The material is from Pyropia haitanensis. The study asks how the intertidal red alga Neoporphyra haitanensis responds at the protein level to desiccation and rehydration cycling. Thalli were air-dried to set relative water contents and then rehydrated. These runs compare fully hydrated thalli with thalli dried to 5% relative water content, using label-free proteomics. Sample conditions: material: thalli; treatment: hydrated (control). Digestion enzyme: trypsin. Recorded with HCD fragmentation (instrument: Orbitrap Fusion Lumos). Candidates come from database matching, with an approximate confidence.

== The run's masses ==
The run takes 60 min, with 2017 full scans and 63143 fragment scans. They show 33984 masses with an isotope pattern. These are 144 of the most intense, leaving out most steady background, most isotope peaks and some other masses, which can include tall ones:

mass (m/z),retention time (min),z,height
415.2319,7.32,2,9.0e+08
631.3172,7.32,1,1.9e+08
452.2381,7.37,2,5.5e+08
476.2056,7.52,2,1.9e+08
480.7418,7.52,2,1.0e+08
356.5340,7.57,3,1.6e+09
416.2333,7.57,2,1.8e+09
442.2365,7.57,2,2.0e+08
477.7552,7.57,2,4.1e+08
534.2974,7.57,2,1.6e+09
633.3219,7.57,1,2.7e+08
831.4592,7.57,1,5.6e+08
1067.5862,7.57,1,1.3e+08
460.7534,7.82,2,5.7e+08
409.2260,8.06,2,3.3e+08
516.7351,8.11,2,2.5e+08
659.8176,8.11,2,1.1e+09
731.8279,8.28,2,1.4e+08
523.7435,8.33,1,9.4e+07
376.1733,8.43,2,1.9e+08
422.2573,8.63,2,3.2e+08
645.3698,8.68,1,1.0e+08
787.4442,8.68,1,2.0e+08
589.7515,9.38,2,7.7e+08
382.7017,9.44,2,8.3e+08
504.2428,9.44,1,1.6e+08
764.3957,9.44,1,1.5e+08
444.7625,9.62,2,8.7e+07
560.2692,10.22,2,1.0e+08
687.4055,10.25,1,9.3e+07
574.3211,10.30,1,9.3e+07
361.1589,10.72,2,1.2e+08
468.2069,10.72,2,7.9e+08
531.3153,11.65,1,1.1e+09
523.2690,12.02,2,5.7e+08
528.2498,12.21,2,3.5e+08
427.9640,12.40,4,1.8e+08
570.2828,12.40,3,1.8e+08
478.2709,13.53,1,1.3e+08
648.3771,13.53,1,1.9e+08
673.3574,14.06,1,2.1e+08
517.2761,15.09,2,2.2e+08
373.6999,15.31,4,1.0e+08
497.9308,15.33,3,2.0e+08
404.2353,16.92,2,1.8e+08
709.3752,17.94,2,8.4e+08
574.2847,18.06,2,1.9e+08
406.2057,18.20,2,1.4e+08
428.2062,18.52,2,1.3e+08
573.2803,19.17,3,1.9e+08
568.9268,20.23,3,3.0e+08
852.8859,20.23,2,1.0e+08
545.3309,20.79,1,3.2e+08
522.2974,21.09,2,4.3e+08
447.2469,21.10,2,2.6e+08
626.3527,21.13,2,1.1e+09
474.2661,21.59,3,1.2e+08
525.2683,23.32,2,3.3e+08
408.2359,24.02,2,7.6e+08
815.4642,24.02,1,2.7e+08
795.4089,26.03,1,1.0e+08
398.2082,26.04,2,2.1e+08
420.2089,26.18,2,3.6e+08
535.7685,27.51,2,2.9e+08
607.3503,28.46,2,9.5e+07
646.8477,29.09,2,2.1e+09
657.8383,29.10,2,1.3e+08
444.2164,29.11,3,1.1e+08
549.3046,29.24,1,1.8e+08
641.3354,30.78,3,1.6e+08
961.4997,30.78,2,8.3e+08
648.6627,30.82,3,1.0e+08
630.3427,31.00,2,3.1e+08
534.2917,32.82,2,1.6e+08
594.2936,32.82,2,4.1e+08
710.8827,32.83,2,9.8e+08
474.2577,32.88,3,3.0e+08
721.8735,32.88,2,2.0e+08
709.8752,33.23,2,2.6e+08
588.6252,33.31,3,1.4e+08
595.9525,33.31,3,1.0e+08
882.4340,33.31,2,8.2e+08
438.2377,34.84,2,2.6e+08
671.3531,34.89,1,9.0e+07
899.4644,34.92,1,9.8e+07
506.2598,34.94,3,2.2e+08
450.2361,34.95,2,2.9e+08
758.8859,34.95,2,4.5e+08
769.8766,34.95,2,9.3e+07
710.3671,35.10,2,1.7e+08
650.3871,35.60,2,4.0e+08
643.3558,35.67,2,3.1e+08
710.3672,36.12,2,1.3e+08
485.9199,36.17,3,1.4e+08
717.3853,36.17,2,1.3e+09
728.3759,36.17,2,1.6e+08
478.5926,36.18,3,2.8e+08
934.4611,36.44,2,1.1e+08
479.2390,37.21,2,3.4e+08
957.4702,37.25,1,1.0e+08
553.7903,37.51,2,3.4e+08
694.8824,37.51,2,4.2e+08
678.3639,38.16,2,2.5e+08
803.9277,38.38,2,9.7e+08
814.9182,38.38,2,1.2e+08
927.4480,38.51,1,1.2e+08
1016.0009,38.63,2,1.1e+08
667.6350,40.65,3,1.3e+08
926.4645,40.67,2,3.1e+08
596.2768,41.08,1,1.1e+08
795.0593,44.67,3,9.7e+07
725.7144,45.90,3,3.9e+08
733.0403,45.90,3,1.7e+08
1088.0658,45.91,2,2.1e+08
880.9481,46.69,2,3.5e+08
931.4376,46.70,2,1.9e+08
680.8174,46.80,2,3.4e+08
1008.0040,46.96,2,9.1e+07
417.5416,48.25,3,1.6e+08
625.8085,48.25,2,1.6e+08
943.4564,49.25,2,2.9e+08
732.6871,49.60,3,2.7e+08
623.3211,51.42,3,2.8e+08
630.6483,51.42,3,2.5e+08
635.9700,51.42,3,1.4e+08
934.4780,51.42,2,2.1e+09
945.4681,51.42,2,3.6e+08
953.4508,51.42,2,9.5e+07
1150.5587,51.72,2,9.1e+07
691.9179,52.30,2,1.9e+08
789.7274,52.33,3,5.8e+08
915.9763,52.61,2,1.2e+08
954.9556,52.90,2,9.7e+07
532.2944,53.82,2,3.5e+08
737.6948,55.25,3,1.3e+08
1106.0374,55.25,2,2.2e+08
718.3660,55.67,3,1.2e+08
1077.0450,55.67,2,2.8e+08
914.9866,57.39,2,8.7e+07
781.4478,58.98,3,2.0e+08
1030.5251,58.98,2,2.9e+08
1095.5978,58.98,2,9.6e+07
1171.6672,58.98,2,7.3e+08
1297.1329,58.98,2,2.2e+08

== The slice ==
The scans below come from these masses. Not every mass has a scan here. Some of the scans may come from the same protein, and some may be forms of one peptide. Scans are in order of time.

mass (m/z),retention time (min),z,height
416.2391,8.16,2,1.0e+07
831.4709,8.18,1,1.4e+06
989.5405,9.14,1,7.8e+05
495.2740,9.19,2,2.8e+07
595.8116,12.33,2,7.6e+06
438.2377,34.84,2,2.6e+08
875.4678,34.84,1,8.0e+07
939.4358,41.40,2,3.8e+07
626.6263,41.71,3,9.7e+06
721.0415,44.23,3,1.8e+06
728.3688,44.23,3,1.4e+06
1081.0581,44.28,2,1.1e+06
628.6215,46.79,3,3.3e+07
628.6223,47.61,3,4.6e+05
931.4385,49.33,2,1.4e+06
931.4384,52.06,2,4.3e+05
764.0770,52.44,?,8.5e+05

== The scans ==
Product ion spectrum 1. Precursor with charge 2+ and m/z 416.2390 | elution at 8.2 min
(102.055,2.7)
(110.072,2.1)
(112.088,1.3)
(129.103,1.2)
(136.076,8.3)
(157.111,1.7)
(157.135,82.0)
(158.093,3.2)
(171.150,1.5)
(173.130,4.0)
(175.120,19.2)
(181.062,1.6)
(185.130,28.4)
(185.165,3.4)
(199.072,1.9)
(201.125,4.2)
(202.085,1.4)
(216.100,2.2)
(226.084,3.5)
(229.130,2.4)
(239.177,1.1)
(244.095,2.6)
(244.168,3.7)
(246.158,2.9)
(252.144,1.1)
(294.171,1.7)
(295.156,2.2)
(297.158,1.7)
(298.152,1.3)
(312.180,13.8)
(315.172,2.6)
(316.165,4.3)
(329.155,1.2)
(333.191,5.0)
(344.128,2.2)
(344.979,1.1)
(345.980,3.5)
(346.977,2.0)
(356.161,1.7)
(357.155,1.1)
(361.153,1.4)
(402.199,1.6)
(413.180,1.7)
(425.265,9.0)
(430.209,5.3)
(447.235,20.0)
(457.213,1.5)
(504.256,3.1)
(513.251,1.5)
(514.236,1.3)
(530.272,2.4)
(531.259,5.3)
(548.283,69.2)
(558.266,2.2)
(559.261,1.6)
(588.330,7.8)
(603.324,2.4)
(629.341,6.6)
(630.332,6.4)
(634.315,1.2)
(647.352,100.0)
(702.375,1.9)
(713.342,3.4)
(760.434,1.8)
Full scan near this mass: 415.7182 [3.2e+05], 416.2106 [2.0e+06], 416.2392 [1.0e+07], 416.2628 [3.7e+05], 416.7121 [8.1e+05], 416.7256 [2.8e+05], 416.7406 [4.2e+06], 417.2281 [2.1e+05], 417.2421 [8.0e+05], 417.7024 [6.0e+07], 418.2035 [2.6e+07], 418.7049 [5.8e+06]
Ranked matches:
  AIVTNSAR - firm, 99%
From: C-phycocyanin beta chain (cpcB, Q1XDB0, Pyropia yezoensis)
Marked peaks: [(112.09, "Imm-R-NH3"), (157.11, "y1-H2O"), (157.14, "a2"), (158.09, "y1-NH3"), (173.13, "internal VT-CO"), (175.12, "y1"), (185.13, "b2"), (201.13, "internal VT"), (202.09, "internal NS"), (216.10, "internal TN"), (229.13, "y2-NH3"), (246.16, "y2"), (315.17, "y6-H2O²⁺"), (316.17, "y3-NH3"), (333.19, "y3"), (402.20, "internal VTNS"), (430.21, "y4-NH3"), (447.24, "y4"), (530.27, "y5-H2O"), (531.26, "y5-NH3"), (548.28, "y5"), (629.34, "y6-H2O"), (647.35, "y6"), (760.43, "y7")]

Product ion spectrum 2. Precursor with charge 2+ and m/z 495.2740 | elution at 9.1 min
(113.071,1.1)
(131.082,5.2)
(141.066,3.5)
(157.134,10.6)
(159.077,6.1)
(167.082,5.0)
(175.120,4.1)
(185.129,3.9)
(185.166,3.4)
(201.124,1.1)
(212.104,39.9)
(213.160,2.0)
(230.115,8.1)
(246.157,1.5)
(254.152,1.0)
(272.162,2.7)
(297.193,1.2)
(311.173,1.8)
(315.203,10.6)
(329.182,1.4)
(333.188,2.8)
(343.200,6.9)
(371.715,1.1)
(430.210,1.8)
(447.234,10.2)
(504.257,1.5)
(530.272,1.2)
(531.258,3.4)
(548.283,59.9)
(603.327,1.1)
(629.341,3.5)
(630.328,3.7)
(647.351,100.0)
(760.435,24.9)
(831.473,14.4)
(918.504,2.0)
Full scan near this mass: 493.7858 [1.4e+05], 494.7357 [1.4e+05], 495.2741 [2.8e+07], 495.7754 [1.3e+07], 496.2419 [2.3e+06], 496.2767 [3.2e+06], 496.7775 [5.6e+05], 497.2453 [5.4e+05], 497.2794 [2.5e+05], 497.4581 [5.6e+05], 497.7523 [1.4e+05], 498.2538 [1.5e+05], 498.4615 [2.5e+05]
Relative to scan 1, the neutral mass is about 158.07 Da heavier. Shared peaks include scan 1's y1, y2, y3, y4, y5, y6 and y7. Shifted by that mass: that scan's b2 to 343.20 (b4 here).
Ranked matches:
  ASAIVTNSAR - firm, 99%
From: C-phycocyanin beta chain (cpcB, Q1XDB0, Pyropia yezoensis)
Marked peaks: [(131.08, "a2"), (141.07, "b2-H2O"), (157.13, "internal AI-CO"), (159.08, "b2"), (175.12, "y1"), (185.13, "internal AI"), (185.17, "internal IV-CO"), (201.12, "internal VT"), (212.10, "b3-H2O"), (213.16, "internal IV"), (230.12, "b3"), (246.16, "y2"), (254.15, "internal SAI-H2O"), (272.16, "internal SAI"), (315.20, "a4"), (333.19, "y3"), (343.20, "b4"), (371.72, "y7-H2O²⁺"), (430.21, "y4-NH3"), (447.23, "y4"), (530.27, "y5-H2O"), (531.26, "y5-NH3"), (548.28, "y5"), (629.34, "y6-H2O"), (630.33, "y6-NH3"), (647.35, "y6"), (760.44, "y7"), (831.47, "y8"), (918.50, "y9")]

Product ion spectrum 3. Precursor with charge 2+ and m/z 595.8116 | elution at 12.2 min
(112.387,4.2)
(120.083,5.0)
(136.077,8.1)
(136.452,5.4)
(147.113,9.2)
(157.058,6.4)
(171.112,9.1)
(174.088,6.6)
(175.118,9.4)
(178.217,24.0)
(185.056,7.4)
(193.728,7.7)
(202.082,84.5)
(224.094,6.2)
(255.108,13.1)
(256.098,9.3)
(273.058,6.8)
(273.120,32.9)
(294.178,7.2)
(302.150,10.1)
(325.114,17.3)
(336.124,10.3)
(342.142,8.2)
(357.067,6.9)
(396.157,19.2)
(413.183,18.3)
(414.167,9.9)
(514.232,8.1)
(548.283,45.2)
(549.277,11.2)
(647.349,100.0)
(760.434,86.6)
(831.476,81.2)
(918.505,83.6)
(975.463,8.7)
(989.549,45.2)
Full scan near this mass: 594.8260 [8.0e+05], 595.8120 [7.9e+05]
Compared with scan 2, this peptide measures about 201.08 Da heavier. The peaks in common include scan 2's y1, y5, y6, y7, y8 and y9.
Ranked matches:
  SNASAIVTNSAR - firm, 99%
From: C-phycocyanin beta chain (cpcB, Q1XDB0, Pyropia yezoensis)
Marked peaks: [(174.09, "a2"), (175.12, "y1"), (185.06, "b2-NH3"), (202.08, "b2"), (255.11, "b3-H2O"), (273.12, "b3"), (342.14, "b4-H2O"), (413.18, "b5-H2O"), (414.17, "b5-NH3"), (548.28, "y5"), (647.35, "y6"), (760.43, "y7"), (831.48, "y8"), (918.51, "y9"), (989.55, "y10")]

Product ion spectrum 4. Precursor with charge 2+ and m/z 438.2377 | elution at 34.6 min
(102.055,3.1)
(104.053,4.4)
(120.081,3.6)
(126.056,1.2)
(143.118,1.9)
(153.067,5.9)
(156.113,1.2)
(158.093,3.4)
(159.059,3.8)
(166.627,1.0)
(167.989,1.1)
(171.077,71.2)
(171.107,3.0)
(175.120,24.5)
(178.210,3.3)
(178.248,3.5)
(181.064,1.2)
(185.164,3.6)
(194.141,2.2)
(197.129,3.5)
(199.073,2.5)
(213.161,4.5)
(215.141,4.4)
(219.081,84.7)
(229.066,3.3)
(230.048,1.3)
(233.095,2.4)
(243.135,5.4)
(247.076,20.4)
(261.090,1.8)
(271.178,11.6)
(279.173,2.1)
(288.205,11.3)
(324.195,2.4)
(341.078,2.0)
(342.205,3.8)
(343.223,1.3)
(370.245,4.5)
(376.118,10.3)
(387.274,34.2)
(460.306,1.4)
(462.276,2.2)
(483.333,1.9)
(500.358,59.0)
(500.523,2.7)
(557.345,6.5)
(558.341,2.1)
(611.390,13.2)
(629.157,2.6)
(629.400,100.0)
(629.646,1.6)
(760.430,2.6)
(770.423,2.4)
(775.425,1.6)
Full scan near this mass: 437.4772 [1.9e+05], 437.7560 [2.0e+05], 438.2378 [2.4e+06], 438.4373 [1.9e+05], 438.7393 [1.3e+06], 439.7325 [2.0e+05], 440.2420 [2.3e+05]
Ranked matches:
  DMEIVLR - firm, 99%
From: C-phycocyanin beta chain (cpcB, Q1XDB0, Pyropia yezoensis)
Marked peaks: [(102.06, "Imm-E"), (104.05, "Imm-M"), (158.09, "y1-NH3"), (175.12, "y1"), (185.16, "internal IV-CO"), (213.16, "internal IV"), (215.14, "internal EI-CO"), (219.08, "a2"), (229.07, "b2-H2O"), (233.10, "internal ME-CO"), (243.14, "internal EI"), (247.08, "b2"), (261.09, "internal ME"), (271.18, "y2-NH3"), (288.21, "y2"), (324.20, "internal EIV-H2O"), (342.21, "internal EIV"), (370.25, "y3-NH3"), (376.12, "b3"), (387.27, "y3"), (483.33, "y4-NH3"), (500.36, "y4"), (611.39, "y5-H2O"), (629.40, "y5")]

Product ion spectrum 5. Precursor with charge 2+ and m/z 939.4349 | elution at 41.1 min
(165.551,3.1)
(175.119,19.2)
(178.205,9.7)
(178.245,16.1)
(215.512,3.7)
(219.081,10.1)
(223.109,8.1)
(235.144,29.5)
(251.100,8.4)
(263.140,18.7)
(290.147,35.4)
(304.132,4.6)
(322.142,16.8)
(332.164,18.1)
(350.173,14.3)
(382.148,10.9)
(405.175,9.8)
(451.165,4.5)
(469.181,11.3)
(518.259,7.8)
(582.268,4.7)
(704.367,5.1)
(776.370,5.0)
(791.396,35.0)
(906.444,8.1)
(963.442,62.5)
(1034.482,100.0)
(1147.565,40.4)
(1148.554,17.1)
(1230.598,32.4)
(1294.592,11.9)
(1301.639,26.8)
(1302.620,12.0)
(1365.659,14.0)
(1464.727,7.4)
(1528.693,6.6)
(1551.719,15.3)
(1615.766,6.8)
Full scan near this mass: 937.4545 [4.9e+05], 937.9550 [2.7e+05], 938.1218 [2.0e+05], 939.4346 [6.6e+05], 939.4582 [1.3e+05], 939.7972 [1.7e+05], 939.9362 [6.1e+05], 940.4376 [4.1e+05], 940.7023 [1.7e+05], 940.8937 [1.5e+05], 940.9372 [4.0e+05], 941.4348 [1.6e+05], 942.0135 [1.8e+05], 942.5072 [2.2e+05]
Ranked matches:
  YVSYAM(ox)IAGDSSVLDDR - firm, 99%
From: C-phycocyanin beta chain (cpcB, Q1XDB0, Pyropia yezoensis)
Marked peaks: [(175.12, "y1"), (219.08, "internal AM(ox)"), (235.14, "a2"), (263.14, "b2"), (290.15, "y2"), (304.13, "internal SYA-H2O"), (322.14, "internal SYA"), (332.16, "b3-H2O"), (350.17, "b3"), (405.18, "y3"), (469.18, "internal SYAM(ox)"), (518.26, "y4"), (704.37, "y6"), (791.40, "y7"), (963.44, "y9"), (1034.48, "y10"), (1147.57, "y11"), (1230.60, "y12-CH4SO"), (1294.59, "y12"), (1301.64, "y13-CH4SO"), (1528.69, "y14")]

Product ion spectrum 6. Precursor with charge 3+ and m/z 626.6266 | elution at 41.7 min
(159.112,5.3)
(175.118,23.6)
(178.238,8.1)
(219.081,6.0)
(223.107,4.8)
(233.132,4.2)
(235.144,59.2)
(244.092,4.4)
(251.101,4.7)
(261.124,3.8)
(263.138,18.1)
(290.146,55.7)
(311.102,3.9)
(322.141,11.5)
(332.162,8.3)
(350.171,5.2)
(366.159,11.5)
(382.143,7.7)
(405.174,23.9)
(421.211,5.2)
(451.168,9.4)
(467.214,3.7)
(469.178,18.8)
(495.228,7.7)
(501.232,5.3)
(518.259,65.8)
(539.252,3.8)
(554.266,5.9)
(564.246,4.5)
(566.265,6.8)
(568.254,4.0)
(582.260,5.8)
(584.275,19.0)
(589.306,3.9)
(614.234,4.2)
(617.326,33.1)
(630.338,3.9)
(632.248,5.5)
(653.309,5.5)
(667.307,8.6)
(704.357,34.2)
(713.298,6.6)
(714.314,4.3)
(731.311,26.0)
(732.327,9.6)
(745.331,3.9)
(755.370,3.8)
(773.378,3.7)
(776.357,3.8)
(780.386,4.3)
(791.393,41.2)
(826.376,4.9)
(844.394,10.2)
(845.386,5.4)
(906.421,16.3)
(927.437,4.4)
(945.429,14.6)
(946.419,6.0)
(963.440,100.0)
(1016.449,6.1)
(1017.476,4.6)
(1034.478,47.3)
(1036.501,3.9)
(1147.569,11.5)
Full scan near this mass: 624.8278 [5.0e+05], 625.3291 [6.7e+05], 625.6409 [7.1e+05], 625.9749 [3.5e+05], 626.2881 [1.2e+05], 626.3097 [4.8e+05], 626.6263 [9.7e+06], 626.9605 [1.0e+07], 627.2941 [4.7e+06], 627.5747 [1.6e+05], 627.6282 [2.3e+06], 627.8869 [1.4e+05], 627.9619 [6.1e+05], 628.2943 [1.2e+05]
Same neutral mass as scan 5, at another charge. Recurring here: that scan's y2, y3, y4, y6, y7, y9, y10 and y11.
Ranked matches:
  YVSYAM(ox)IAGDSSVLDDR - firm, 99%
From: C-phycocyanin beta chain (cpcB, Q1XDB0, Pyropia yezoensis)
Marked peaks: [(175.12, "y1"), (219.08, "internal AM(ox)"), (235.14, "a2"), (244.09, "internal AGD"), (263.14, "b2"), (290.15, "y2"), (322.14, "internal SYA"), (332.16, "b3-H2O"), (350.17, "b3"), (382.14, "internal YAM(ox)"), (405.17, "y3"), (421.21, "internal VSYA"), (469.18, "internal SYAM(ox)"), (495.23, "b4-H2O"), (501.23, "y4-NH3"), (518.26, "y4"), (539.25, "y15³⁺"), (566.27, "b5-H2O"), (584.28, "b5"), (617.33, "y5"), (667.31, "b6-CH4SO"), (704.36, "y6"), (713.30, "b6-H2O"), (731.31, "b6"), (773.38, "y7-H2O"), (791.39, "y7"), (826.38, "b7-H2O"), (844.39, "b7"), (906.42, "y8"), (945.43, "y9-H2O"), (946.42, "y9-NH3"), (963.44, "y9"), (1034.48, "y10"), (1147.57, "y11")]

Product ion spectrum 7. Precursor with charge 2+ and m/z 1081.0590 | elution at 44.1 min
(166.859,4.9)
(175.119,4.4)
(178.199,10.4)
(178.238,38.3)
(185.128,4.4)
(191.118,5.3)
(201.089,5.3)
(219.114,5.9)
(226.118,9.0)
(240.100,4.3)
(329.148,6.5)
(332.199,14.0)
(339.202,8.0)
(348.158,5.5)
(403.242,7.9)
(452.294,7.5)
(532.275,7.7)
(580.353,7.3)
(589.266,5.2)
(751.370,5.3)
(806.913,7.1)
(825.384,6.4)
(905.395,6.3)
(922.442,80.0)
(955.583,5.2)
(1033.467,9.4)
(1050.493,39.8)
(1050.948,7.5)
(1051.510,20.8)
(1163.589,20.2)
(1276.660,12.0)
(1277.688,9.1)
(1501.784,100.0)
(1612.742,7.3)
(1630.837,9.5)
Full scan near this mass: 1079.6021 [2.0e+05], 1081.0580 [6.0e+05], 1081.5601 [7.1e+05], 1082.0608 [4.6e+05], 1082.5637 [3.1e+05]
Ranked matches:
  ALFAEQPQLIQPGGNAYTSR - firm, 99%
From: C-phycocyanin beta chain (cpcB, Q1XDB0, Pyropia yezoensis)
Marked peaks: [(175.12, "y1"), (185.13, "b2"), (191.12, "internal FA-CO"), (201.09, "internal AE"), (219.11, "internal FA"), (226.12, "internal QP"), (329.15, "internal AEQ"), (332.20, "b3"), (339.20, "internal PQL"), (348.16, "internal FAE"), (403.24, "b4"), (532.28, "b5"), (806.91, "y15-NH3²⁺"), (825.38, "y8"), (905.40, "y9-NH3"), (922.44, "y9"), (1033.47, "y10-NH3"), (1050.49, "y10"), (1163.59, "y11"), (1276.66, "y12"), (1501.78, "y14")]

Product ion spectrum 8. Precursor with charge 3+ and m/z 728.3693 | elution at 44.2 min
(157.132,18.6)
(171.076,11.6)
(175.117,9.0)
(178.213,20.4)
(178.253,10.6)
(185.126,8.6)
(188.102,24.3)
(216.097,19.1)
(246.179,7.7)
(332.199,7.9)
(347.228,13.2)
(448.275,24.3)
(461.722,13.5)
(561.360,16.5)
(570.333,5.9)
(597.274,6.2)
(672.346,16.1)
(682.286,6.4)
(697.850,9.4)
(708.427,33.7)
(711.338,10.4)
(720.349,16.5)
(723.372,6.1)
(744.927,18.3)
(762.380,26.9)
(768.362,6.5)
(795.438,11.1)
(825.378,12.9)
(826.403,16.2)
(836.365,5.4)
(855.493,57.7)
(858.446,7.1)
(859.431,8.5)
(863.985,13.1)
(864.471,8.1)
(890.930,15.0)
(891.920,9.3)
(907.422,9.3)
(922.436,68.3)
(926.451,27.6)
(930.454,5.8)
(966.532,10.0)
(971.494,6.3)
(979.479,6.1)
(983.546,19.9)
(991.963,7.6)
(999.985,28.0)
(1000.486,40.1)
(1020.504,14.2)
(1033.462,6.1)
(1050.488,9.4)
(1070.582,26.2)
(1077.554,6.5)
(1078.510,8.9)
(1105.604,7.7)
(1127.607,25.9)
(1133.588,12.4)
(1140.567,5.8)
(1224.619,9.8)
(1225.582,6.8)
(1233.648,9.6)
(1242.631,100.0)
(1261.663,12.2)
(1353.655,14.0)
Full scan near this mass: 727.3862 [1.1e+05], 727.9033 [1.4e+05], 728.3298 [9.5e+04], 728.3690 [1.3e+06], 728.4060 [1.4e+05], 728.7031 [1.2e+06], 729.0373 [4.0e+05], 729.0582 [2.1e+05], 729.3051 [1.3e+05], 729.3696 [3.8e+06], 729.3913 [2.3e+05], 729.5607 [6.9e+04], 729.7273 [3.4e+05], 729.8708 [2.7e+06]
Ranked matches: unassigned

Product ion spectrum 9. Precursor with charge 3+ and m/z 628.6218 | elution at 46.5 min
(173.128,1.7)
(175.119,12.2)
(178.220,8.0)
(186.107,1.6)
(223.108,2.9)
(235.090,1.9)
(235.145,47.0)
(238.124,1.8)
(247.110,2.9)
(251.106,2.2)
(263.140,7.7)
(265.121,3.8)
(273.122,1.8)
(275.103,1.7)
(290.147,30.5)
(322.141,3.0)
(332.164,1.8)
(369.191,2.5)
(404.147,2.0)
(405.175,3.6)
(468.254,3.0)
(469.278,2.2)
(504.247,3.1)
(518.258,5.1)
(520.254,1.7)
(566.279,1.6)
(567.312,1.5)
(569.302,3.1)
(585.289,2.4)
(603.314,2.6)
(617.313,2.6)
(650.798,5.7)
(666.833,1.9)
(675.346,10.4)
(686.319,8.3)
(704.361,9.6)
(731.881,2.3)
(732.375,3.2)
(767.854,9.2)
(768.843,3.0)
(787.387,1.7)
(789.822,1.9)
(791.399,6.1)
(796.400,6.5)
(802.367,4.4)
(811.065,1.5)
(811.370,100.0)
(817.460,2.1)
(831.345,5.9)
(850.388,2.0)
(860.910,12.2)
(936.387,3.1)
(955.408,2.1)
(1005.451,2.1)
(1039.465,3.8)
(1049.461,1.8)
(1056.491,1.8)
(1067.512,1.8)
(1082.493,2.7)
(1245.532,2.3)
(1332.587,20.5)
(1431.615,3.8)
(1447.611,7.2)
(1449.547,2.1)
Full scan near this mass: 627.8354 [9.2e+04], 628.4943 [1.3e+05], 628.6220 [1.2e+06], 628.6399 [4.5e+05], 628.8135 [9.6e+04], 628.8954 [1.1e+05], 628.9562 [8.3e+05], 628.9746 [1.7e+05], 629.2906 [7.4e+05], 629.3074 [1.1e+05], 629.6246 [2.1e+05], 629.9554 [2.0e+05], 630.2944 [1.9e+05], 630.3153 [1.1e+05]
Compared with scan 6, this peptide measures about 5.99 Da heavier. The peaks in common include scan 6's b2, y1, y2, y3, y4, y6 and y7.
Ranked matches:
  YVSYAMIAGDSSVLDDR with a sodium ion in place of a proton (+21.982 Da) (unlocalised) - good, 90%
From: C-phycocyanin beta chain (cpcB, Q1XDB0, Pyropia yezoensis)
Marked peaks: [(175.12, "y1"), (223.11, "internal SY-CO"), (235.15, "a2"), (251.11, "internal SY"), (263.14, "b2"), (273.12, "y2-NH3"), (290.15, "y2"), (322.14, "internal SYA"), (332.16, "b3-H2O"), (405.18, "y3"), (518.26, "y4"), (650.80, "y12²⁺"), (686.32, "y13²⁺"), (704.36, "y6"), (767.85, "y14²⁺"), (791.40, "y7"), (802.37, "y15-H2O²⁺"), (811.37, "y15²⁺"), (860.91, "y16²⁺")]

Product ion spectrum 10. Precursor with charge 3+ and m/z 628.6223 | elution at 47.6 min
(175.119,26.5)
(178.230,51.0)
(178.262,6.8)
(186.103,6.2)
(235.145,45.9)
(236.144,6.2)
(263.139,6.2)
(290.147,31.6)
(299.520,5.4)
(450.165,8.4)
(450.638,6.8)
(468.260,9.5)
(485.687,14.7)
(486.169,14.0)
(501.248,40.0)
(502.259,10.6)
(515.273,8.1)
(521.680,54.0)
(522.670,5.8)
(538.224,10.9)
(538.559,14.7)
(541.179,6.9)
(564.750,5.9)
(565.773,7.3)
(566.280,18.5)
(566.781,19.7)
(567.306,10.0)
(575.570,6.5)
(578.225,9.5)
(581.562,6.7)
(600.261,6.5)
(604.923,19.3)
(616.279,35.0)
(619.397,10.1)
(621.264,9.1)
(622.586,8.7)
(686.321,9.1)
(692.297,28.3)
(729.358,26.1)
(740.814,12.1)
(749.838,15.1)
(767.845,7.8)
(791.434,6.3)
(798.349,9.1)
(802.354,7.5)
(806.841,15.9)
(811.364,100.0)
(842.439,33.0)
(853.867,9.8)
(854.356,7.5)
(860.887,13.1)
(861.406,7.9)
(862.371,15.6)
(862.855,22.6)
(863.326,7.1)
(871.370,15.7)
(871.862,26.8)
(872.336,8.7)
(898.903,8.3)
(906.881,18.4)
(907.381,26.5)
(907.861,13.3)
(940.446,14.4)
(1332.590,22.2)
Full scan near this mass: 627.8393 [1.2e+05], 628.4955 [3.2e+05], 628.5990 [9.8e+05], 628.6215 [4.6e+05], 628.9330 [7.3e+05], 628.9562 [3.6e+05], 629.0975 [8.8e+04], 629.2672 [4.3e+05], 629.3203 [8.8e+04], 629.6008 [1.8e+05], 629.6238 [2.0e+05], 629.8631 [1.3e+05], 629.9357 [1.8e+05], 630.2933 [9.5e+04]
Ranked matches: no reliable match

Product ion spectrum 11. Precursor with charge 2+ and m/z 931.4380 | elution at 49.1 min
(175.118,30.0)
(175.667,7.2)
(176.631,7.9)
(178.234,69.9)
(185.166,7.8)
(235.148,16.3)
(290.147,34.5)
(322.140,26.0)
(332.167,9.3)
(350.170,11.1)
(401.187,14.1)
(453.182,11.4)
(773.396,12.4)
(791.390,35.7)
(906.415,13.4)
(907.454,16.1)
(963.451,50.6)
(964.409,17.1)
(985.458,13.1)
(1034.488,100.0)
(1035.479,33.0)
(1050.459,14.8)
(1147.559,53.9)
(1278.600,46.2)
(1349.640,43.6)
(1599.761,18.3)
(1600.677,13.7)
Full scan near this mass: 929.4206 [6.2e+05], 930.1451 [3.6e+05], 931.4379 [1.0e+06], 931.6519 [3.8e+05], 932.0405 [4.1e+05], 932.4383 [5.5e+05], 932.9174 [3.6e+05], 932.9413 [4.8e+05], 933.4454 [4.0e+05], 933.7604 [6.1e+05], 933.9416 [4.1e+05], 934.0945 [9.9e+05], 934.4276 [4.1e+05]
Relative to scan 5, the neutral mass is about 15.99 Da lighter. Recurring here: scan 5's b3, y1, y2, y7, y9, y10 and y11. Moved by the same mass: scan 5's y12 to 1278.60.
Ranked matches:
  YVSYAMIAGDSSVLDDR - firm, 99%
From: C-phycocyanin beta chain (cpcB, Q1XDB0, Pyropia yezoensis)
Marked peaks: [(175.12, "y1"), (235.15, "a2"), (290.15, "y2"), (322.14, "internal SYA"), (332.17, "b3-H2O"), (350.17, "b3"), (453.18, "internal SYAM"), (791.39, "y7"), (906.42, "y8"), (963.45, "y9"), (1034.49, "y10"), (1147.56, "y11"), (1278.60, "y12"), (1349.64, "y13")]

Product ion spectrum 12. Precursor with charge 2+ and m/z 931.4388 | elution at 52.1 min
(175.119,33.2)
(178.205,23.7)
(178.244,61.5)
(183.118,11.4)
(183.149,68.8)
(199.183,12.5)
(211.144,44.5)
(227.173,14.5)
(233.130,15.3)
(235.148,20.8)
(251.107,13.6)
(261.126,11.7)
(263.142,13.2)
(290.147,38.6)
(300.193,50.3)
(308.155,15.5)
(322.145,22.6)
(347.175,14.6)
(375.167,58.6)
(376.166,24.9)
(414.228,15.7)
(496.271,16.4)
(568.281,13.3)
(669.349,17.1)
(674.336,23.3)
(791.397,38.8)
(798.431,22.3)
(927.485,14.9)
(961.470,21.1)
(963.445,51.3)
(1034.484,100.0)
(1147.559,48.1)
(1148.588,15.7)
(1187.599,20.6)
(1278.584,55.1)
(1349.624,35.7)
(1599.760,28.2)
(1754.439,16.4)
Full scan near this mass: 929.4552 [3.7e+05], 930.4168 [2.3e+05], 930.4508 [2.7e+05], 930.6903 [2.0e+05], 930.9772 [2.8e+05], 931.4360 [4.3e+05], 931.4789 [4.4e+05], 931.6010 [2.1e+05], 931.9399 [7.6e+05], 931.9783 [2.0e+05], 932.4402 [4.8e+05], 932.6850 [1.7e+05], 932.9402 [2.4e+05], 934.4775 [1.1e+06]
The same precursor as scan 11, but 3 min later. Shared peaks include scan 11's y1, y2, y7, y9, y10, y11, y12 and y13.
Ranked matches:
  YVSYAMIAGDSSVLDDR - firm, 99%
From: C-phycocyanin beta chain (cpcB, Q1XDB0, Pyropia yezoensis)
Marked peaks: [(175.12, "y1"), (235.15, "a2"), (263.14, "b2"), (290.15, "y2"), (300.19, "internal SVL"), (791.40, "y7"), (963.45, "y9"), (1034.48, "y10"), (1147.56, "y11"), (1278.58, "y12"), (1349.62, "y13"), (1599.76, "y15")]

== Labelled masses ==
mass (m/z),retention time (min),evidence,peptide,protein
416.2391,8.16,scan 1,AIVTNSAR,cpcB
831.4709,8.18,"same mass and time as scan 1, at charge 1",AIVTNSAR,cpcB
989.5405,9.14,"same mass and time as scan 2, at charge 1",ASAIVTNSAR,cpcB
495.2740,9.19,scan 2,ASAIVTNSAR,cpcB
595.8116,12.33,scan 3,SNASAIVTNSAR,cpcB
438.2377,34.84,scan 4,DMEIVLR,cpcB
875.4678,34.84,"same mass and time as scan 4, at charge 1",DMEIVLR,cpcB
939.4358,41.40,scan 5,YVSYAM(ox)IAGDSSVLDDR,cpcB
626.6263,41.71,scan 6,YVSYAM(ox)IAGDSSVLDDR,cpcB
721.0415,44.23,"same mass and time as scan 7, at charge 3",ALFAEQPQLIQPGGNAYTSR,cpcB
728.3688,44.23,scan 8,unknown,-
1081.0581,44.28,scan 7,ALFAEQPQLIQPGGNAYTSR,cpcB
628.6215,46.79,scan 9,"YVSYAMIAGDSSVLDDR plus a sodium ion in place of a proton (+21.982 Da), site not determined",cpcB
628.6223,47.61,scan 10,unknown,-
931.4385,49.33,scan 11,YVSYAMIAGDSSVLDDR,cpcB
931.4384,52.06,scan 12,YVSYAMIAGDSSVLDDR,cpcB
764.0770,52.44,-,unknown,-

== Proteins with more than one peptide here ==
- Scans 1, 2, 3, 4, 5, 6, 7, 9, 11 and 12: 6 peptides of C-phycocyanin beta chain (cpcB, Q1XDB0, Pyropia yezoensis). These scans cover residues 46-77 and 85-108 of its 172 residues.